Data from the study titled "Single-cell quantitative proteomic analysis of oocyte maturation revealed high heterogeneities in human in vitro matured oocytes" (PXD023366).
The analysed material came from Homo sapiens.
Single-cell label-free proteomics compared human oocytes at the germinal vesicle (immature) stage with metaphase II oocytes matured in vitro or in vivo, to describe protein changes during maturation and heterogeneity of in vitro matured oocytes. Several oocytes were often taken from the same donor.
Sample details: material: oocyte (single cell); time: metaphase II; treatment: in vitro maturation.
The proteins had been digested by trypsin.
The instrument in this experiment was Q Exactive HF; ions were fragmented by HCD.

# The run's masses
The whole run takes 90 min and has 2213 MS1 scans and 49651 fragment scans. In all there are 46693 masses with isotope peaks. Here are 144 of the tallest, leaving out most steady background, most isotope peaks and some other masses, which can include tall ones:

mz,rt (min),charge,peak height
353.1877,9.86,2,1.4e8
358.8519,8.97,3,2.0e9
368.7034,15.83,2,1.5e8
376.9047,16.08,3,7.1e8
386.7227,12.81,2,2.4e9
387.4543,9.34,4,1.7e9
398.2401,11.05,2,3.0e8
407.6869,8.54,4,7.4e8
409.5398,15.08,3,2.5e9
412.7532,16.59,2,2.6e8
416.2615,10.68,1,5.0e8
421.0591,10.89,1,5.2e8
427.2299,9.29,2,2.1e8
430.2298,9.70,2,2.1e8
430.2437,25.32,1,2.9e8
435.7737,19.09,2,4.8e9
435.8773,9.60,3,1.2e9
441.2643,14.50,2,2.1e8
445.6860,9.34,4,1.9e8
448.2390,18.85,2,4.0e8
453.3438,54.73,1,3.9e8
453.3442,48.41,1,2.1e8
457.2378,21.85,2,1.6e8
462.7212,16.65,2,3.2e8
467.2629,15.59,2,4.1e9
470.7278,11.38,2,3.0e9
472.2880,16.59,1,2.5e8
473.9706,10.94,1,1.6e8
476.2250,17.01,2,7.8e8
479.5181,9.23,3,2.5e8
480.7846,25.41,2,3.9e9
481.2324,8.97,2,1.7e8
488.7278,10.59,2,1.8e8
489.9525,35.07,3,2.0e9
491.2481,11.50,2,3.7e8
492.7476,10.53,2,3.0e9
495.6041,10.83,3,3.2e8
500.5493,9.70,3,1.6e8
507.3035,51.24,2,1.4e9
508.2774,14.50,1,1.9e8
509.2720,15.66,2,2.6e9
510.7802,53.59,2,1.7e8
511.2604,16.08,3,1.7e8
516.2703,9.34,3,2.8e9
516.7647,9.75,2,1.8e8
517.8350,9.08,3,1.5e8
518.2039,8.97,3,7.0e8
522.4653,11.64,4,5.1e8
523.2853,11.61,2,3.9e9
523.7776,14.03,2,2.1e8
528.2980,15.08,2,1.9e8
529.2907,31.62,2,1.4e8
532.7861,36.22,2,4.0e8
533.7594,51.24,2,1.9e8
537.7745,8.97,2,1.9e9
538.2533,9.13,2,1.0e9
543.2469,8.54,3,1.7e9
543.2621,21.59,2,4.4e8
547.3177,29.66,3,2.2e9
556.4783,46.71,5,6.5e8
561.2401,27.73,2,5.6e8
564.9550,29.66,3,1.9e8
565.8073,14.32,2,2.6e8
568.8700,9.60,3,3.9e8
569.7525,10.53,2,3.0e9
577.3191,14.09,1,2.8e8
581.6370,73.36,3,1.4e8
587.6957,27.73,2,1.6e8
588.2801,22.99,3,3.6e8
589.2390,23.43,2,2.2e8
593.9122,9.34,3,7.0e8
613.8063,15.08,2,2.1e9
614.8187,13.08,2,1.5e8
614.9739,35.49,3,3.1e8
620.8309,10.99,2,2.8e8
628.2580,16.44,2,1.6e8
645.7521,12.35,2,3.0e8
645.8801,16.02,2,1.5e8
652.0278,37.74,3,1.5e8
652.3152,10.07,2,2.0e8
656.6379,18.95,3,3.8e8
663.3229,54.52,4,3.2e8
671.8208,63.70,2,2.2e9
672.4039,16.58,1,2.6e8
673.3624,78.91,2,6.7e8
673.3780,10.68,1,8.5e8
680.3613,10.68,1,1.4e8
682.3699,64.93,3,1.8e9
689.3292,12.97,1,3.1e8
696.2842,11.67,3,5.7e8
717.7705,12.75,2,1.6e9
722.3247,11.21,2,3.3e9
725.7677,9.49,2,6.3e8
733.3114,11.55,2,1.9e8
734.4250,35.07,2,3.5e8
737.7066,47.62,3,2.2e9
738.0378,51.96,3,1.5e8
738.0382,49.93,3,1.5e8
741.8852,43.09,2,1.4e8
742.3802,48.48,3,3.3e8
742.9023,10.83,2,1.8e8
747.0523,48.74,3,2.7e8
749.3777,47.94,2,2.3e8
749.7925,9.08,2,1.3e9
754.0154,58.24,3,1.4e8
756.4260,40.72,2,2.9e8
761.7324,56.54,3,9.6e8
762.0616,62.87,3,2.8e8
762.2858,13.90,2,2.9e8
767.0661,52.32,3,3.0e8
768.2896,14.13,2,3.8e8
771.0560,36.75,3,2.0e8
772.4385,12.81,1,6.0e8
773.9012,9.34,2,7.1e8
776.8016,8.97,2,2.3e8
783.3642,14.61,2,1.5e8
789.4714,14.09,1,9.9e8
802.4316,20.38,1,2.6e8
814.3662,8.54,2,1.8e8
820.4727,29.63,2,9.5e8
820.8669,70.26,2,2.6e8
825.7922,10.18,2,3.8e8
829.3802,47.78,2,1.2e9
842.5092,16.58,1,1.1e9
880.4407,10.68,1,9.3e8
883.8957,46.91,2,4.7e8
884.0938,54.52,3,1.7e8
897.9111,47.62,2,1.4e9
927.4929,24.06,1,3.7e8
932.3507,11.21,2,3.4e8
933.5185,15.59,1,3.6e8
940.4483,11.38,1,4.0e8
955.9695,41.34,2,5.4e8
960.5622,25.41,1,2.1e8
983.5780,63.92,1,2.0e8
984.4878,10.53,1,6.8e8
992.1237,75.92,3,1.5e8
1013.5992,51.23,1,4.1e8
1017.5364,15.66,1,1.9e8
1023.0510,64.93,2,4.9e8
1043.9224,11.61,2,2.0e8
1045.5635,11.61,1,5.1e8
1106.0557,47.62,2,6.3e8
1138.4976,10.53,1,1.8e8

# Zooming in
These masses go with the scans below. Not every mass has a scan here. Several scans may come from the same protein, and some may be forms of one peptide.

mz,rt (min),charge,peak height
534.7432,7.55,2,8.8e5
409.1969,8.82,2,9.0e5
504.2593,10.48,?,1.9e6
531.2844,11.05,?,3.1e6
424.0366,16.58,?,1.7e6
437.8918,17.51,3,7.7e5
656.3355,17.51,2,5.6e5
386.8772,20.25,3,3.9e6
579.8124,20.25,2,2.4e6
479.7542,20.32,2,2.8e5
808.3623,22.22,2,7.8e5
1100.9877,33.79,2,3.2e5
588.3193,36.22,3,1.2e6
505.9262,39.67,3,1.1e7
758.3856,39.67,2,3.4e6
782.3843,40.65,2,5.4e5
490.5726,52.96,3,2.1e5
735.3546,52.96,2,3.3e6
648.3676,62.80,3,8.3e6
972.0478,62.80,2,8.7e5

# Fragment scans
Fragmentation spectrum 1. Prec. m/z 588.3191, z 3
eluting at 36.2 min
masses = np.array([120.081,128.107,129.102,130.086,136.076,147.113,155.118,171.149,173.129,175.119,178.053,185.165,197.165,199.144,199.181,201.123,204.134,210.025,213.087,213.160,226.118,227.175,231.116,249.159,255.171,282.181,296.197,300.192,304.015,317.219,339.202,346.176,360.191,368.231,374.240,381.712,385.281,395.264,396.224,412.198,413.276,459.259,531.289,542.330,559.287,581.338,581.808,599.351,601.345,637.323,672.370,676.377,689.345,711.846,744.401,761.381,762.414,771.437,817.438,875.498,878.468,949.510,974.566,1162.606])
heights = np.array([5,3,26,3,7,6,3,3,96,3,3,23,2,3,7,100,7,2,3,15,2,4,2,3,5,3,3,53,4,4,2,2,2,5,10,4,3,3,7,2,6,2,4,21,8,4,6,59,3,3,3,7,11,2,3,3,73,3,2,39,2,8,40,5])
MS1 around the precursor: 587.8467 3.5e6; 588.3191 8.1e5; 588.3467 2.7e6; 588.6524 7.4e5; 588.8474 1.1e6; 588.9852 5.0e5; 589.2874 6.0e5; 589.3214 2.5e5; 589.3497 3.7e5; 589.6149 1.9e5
Ion assignments: 147.113 y1 | 689.345 y5 | 817.438 y6 | 1162.606 y9 | 581.808 y9++ | 711.846 y11++ | 761.381 y12++ | 129.102 y1-H2O | 130.086 y1-NH3 | 637.323 y10-H2O++ | 120.081 imm F
Peptide: KLVMEPTFKPWQMK - fairly confident
Source protein: Presequence protease, mitochondrial (PITRM1, Q5JRX3)

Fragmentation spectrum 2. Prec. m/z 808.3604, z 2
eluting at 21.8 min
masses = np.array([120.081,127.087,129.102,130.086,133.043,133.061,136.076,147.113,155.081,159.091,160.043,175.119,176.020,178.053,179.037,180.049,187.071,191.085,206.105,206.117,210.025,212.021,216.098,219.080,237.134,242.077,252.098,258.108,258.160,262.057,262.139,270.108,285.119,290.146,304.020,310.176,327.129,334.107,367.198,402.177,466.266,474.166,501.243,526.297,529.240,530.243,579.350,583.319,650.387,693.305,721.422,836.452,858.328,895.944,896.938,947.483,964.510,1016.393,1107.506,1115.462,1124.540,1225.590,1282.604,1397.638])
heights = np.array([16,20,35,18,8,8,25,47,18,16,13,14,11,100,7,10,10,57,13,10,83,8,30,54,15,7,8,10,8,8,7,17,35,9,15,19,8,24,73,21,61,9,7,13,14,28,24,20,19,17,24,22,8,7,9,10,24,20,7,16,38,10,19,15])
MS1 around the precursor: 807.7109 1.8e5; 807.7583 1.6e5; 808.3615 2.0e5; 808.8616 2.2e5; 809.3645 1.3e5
Ion assignments: 147.113 y1 | 310.176 y2 | 367.198 y3 | 466.266 y4 | 579.350 y5 | 650.387 y6 | 721.422 y7 | 836.452 y8 | 964.510 y9 | 1124.540 y10 | 1225.590 y11 | 1282.604 y12 | 1397.638 y13 | 219.080 b2 | 334.107 b3 | 129.102 y1-H2O | 130.086 y1-NH3 | 947.483 y9-NH3 | 1107.506 y10-NH3 | 155.081 b2-CH4SO | 270.108 b3-CH4SO | 327.129 b4-CH4SO | 474.166 b5-H2O | 191.085 a2 | 187.071 AD internal | 258.108 DAA internal | 133.043 imm C(cam) | 136.076 imm Y
Peptide: M[+15.9949]ADGTC[+57.0215]QDAAIVGYK - confident
Source protein: Profilin-1 (PFN1, P07737)

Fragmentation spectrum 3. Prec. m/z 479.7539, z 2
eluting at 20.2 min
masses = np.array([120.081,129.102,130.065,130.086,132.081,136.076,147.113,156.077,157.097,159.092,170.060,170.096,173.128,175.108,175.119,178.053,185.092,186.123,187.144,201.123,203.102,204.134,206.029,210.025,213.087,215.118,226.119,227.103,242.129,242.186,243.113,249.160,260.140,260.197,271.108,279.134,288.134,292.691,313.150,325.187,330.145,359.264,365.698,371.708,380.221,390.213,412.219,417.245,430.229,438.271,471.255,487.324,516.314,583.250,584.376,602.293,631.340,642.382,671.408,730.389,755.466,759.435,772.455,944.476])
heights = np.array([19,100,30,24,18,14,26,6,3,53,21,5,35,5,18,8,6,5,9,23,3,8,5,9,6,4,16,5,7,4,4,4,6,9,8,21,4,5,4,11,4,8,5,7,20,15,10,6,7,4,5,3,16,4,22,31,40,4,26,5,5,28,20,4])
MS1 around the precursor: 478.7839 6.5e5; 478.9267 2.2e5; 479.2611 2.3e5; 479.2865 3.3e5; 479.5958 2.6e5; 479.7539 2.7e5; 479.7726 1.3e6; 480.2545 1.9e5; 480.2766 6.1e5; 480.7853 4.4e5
Ion assignments: 147.113 y1 | 204.134 y2 | 390.213 y3 | 602.293 y5 | 730.389 y6 | 365.698 y6++ | 129.102 y1-H2O | 130.086 y1-NH3 | 186.123 y2-H2O | 201.123 a2 | 159.092 imm W
Peptide: DLKPDWGK - confident
Source protein: Stress-induced-phosphoprotein 1 (STIP1, P31948)

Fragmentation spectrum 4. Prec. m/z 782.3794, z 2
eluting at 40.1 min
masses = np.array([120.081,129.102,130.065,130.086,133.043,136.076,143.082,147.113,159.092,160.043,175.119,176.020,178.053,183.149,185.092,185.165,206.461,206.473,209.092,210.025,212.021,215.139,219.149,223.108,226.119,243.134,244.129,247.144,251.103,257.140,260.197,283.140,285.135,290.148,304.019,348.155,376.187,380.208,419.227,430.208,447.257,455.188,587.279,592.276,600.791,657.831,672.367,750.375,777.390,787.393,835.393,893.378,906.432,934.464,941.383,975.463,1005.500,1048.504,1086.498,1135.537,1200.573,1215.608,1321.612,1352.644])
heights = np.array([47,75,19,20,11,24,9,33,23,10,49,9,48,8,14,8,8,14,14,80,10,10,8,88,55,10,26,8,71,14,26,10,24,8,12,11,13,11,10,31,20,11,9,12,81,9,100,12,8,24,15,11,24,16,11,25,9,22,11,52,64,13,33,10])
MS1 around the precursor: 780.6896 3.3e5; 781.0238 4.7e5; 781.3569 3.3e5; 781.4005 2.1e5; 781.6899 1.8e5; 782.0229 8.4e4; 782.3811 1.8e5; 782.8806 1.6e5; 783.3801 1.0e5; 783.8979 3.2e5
Ion assignments: 147.113 y1 | 260.197 y2 | 975.463 y8 | 1200.573 y10 | 600.791 y10++ | 251.103 b2 | 129.102 y1-H2O | 130.086 y1-NH3 | 1086.498 y9-NH3 | 592.276 y10-NH3++ | 223.108 a2 | 455.188 PQND internal | 136.076 imm Y
Peptide: SYLPQNDDELELK - fairly confident
Source protein: SH3 domain-containing kinase-binding protein 1 (SH3KBP1, Q96B97)

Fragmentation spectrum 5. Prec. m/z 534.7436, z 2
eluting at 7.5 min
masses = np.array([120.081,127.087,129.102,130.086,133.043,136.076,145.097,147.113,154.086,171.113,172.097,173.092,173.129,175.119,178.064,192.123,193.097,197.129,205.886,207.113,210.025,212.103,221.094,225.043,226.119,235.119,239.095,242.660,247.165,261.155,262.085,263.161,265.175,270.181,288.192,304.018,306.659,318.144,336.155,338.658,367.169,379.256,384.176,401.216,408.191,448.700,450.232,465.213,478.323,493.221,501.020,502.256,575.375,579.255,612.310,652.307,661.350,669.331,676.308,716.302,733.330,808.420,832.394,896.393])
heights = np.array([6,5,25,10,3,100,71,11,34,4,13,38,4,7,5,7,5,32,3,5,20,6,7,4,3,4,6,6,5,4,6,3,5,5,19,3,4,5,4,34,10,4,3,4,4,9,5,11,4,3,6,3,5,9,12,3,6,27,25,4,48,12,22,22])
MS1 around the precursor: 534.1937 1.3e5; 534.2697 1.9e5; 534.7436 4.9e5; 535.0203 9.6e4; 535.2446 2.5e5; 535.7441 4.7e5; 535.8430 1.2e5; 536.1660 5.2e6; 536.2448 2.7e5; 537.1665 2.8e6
Ion assignments: 147.113 y1 | 261.155 y2 | 408.191 y3 | 465.213 y4 | 579.255 y5 | 676.308 y6 | 338.658 y6++ | 733.330 y7 | 367.169 y7++ | 896.393 y8 | 448.700 y8++ | 173.092 b2 | 336.155 b3 | 129.102 y1-H2O | 130.086 y1-NH3 | 401.216 y4-CH4SO | 612.310 y6-CH4SO | 306.659 y6-CH4SO++ | 669.331 y7-CH4SO | 716.302 y7-NH3 | 832.394 y8-CH4SO | 318.144 b3-H2O | 145.097 a2 | 193.097 YG-CO internal | 212.103 PN internal | 221.094 YG internal | 262.085 M[+15.9949]N internal | 136.076 imm Y
Peptide: TAYGPNGM[+15.9949]NK - confident
Source protein: T-complex protein 1 subunit theta (CCT8, P50990)

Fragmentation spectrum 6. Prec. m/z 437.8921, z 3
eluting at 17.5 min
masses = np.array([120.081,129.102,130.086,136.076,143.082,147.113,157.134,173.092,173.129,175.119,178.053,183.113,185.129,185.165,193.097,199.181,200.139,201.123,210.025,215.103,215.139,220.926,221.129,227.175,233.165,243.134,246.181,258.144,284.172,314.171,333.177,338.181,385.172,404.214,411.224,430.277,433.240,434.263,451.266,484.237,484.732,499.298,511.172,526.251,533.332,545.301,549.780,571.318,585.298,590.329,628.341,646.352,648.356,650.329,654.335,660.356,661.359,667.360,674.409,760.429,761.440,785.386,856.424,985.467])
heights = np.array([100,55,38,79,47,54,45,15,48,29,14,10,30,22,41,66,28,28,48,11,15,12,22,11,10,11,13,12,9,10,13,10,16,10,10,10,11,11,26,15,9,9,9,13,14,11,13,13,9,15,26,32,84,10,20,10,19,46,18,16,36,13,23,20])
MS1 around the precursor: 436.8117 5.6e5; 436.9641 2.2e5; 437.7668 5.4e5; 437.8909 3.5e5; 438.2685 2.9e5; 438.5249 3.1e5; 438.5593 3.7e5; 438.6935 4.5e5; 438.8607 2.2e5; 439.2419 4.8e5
Ion assignments: 147.113 y1 | 411.224 y3 | 526.251 y4 | 785.386 y6 | 856.424 y7 | 985.467 y8 | 549.780 y9++ | 585.298 y10++ | 143.082 b2 | 129.102 y1-H2O | 130.086 y1-NH3 | 484.237 y8-H2O++ | 314.171 ALE internal | 136.076 imm Y
Peptide: AAALEAMKDYTK - confident
Source protein: Stress-induced-phosphoprotein 1 (STIP1, P31948)

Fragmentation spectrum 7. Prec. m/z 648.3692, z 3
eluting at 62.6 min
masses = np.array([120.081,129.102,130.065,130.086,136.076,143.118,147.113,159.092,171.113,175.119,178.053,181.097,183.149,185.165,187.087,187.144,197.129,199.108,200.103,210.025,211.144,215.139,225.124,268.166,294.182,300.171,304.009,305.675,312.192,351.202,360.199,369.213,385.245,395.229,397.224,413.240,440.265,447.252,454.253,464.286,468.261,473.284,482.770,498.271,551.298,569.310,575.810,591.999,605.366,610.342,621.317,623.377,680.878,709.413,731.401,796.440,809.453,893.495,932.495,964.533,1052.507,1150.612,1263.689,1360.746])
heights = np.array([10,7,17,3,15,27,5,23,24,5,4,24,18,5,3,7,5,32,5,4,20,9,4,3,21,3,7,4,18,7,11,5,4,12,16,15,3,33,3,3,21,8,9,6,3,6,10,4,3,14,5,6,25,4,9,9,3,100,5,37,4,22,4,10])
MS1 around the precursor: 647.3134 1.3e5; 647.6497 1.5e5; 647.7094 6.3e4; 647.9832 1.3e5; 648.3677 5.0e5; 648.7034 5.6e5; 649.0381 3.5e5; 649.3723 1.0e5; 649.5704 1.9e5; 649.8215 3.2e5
Ion assignments: 175.119 y1 | 360.199 y3 | 473.284 y4 | 610.342 y5 | 305.675 y5++ | 709.413 y6 | 796.440 y7 | 893.495 y8 | 447.252 y8++ | 964.533 y9 | 482.770 y9++ | 1150.612 y10 | 575.810 y10++ | 1263.689 y11 | 1360.746 y12 | 680.878 y12++ | 731.401 y13++ | 171.113 b2 | 268.166 b3 | 369.213 b4 | 351.202 b4-H2O | 464.286 b5-H2O | 143.118 a2 | 181.097 PT-H2O internal | 183.149 LP-CO internal | 187.144 TI-CO internal | 197.129 TI-H2O internal | 199.108 PT internal | 211.144 LP internal | 215.139 TI internal | 294.182 LPT-H2O internal | 300.171 LW internal | 312.192 LPT internal | 397.224 PLW internal | 413.240 PTIT internal | 468.261 PLWA internal | 498.271 TPLW internal | 623.377 PTITPL internal | 159.092 imm W
Peptide: GLPTITPLWAPSVHIGQR - confident
Source protein: Astacin-like metalloendopeptidase (ASTL, Q6HA08)

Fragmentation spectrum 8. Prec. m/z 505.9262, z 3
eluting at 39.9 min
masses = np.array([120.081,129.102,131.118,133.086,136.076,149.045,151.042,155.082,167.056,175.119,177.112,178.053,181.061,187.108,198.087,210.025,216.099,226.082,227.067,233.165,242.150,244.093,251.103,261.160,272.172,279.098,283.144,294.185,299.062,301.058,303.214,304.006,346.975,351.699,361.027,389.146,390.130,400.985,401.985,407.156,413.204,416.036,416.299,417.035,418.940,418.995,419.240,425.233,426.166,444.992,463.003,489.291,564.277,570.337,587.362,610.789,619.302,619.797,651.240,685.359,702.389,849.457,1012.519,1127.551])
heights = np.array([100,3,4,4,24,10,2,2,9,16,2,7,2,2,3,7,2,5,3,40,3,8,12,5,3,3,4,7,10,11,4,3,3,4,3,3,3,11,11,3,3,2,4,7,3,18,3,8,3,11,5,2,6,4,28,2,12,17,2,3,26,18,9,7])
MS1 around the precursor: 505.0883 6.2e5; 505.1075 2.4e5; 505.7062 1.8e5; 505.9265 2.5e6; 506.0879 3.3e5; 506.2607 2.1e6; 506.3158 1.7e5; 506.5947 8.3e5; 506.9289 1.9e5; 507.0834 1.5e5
Ion assignments: 175.119 y1 | 303.214 y2 | 416.299 y3 | 587.362 y5 | 294.185 y5++ | 702.389 y6 | 351.699 y6++ | 849.457 y7 | 425.233 y7++ | 1012.519 y8 | 1127.551 y9 | 564.277 y9++ | 261.160 b2 | 570.337 y5-NH3 | 685.359 y6-NH3 | 619.302 y10-H2O++ | 619.797 y10-NH3++ | 233.165 a2 | 216.099 QD-CO internal | 242.150 LQ internal | 244.093 QD internal | 251.103 DY-CO internal | 279.098 DY internal | 407.156 QDY internal | 426.166 DYF internal | 120.081 imm F | 136.076 imm Y
Peptide: FLQDYFDGNLKR - confident
Source protein: Protein disulfide-isomerase A3 (PDIA3, P30101)

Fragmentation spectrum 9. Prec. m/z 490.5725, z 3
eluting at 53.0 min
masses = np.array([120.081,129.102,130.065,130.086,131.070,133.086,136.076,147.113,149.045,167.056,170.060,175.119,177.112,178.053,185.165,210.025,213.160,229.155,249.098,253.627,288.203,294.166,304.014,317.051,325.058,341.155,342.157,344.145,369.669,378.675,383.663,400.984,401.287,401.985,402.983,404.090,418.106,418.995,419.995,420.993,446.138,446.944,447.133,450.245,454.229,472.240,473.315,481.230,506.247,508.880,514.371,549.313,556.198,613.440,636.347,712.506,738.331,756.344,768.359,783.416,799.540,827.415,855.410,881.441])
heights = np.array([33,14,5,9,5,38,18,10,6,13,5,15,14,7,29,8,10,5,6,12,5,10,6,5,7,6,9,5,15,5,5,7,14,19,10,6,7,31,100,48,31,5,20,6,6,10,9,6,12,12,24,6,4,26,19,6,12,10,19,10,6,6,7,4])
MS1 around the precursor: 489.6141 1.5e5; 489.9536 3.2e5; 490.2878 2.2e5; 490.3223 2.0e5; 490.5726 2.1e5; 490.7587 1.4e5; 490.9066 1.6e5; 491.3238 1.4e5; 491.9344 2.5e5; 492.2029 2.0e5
Ion assignments: 175.119 y1 | 450.245 y3 | 549.313 y4 | 636.347 y5 | 783.416 y6 | 556.198 b5-H2O | 120.081 imm F
Peptide: EDTNNLFSVQFR - fairly confident
Source protein: Presequence protease, mitochondrial (PITRM1, Q5JRX3)
Probably co-isolated: RHPDYSVVLLLR, charge 3, m/z 489.95; its peaks: 288.203 y2 | 294.166 b2 | 401.287 y3 | 506.247 b4 | 514.371 y4 | 613.440 y5 | 712.506 y6 | 756.344 b6 | 799.540 y7 | 855.410 b7

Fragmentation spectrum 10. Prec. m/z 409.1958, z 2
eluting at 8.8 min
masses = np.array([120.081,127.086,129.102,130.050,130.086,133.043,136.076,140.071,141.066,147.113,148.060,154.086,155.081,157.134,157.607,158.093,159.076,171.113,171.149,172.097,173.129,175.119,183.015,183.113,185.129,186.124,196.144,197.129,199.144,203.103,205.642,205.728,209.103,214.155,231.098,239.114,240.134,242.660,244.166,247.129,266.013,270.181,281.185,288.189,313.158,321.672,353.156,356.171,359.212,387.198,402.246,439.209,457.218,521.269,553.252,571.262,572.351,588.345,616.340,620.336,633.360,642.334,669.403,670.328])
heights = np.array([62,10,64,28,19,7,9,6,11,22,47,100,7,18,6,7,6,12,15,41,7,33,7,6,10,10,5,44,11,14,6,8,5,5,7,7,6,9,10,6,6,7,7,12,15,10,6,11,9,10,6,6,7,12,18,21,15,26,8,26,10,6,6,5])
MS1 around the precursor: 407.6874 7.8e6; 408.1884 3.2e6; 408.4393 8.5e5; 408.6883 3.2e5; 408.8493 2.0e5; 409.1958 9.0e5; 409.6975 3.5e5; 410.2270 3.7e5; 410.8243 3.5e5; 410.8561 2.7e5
Ion assignments: 148.060 y1 | 247.129 y2 | 356.171 b3 | 457.218 b4 | 571.262 b5 | 670.328 b6 | 130.050 y1-H2O | 439.209 b4-H2O | 553.252 b5-H2O | 642.334 a6 | 353.156 HTN internal | 120.081 imm F
Peptide: FAHTNVE - fairly confident
Source protein: Protein disulfide-isomerase A3 (PDIA3, P30101)

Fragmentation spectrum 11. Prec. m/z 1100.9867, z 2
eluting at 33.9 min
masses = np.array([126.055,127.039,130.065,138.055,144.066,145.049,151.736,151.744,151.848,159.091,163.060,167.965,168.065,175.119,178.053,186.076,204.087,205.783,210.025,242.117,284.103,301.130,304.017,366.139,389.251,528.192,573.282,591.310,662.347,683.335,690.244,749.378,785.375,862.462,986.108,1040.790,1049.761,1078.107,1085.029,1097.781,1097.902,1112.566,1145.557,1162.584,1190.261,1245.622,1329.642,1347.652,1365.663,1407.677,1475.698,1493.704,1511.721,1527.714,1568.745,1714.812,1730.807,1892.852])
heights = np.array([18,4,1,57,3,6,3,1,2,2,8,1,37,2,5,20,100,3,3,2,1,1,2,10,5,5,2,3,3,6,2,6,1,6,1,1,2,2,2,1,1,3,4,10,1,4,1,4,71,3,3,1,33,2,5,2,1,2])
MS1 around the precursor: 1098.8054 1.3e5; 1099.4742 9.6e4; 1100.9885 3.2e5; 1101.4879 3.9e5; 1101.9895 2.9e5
Ion assignments: 175.119 y1 | 389.251 y3 | 591.310 y5 | 662.347 y6 | 749.378 y7 | 862.462 y8 | 301.130 b2 | 284.103 b2-NH3 | 138.055 HexNAc fragment | 144.066 HexNAc fragment | 168.065 HexNAc-2H2O | 186.076 HexNAc-H2O | 204.087 HexNAc | 366.139 HexHexNAc | 528.192 Hex2HexNAc | 683.335 Y1++ | 1162.584 Y0 | 1365.663 Y1 | 1511.721 Y1+Fuc | 1568.745 Y2 | 1714.812 Y2+Fuc | 1730.807 Y3 | 1892.852 Y4 | 159.091 imm W
Peptide: WN[+1038.3751]LSASDITR - fairly confident
Source protein: Astacin-like metalloendopeptidase (ASTL, Q6HA08)

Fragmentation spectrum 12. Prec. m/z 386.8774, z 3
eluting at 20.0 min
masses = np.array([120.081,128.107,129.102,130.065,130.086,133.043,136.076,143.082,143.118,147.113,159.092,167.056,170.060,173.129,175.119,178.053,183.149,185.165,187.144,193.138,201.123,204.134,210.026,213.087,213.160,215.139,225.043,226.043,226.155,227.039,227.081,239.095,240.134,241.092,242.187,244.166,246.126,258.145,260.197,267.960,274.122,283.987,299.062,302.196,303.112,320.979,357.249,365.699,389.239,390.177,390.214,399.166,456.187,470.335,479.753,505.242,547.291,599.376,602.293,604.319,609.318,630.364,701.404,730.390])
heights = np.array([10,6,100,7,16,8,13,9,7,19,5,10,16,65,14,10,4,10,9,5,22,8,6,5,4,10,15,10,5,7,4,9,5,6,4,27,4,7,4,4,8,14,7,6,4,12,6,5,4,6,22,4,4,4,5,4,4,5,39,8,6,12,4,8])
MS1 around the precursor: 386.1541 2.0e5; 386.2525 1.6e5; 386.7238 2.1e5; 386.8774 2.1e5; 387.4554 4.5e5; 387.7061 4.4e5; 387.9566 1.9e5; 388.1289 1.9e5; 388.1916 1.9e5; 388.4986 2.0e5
Relative to scan 3, the neutral mass is about 200.12 Da heavier. The peaks in common include that scan's y1, y2, y3, y5, y6 and y6++.
Ion assignments: 147.113 y1 | 204.134 y2 | 390.214 y3 | 505.242 y4 | 602.293 y5 | 730.390 y6 | 365.699 y6++ | 479.753 y8++ | 201.123 b2 | 129.102 y1-H2O | 130.086 y1-NH3 | 173.129 a2 | 399.166 PDW internal | 456.187 PDWG internal | 159.092 imm W
Peptide: TVDLKPDWGK - confident
Source protein: Stress-induced-phosphoprotein 1 (STIP1, P31948)

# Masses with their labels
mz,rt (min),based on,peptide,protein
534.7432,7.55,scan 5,TAYGPNGM[+15.9949]NK,CCT8
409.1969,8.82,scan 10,FAHTNVE,PDIA3
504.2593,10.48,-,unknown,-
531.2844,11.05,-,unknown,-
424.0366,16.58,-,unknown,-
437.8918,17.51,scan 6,AAALEAMKDYTK,STIP1
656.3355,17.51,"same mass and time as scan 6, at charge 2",AAALEAMKDYTK,STIP1
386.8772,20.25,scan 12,TVDLKPDWGK,STIP1
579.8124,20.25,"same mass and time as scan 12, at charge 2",TVDLKPDWGK,STIP1
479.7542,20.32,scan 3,DLKPDWGK,STIP1
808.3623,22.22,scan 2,M[+15.9949]ADGTC[+57.0215]QDAAIVGYK,PFN1
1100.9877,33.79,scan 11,WN[+1038.3751]LSASDITR,ASTL
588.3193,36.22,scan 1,KLVMEPTFKPWQMK,PITRM1
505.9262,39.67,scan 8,FLQDYFDGNLKR,PDIA3
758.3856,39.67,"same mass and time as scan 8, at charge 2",FLQDYFDGNLKR,PDIA3
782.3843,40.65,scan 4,SYLPQNDDELELK,SH3KBP1
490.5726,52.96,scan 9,EDTNNLFSVQFR,PITRM1
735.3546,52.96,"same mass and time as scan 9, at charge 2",EDTNNLFSVQFR,PITRM1
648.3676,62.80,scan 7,GLPTITPLWAPSVHIGQR,ASTL
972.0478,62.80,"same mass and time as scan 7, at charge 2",GLPTITPLWAPSVHIGQR,ASTL

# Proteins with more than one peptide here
- Scans 1 and 9: 2 peptides of Presequence protease, mitochondrial (PITRM1, Q5JRX3). These scans cover residues 82-93 and 841-854 of its 1037 residues.
- Scans 3, 6 and 12: 3 peptides of Stress-induced-phosphoprotein 1 (STIP1, P31948). These scans cover residues 64-73 and 435-446 of its 543 residues.
- Scans 7 and 11: 2 peptides of Astacin-like metalloendopeptidase (ASTL, Q6HA08). These scans cover residues 247-274 of its 431 residues.
- Scans 8 and 10: 2 peptides of Protein disulfide-isomerase A3 (PDIA3, P30101). These scans cover residues 184-190 and 352-363 of its 505 residues.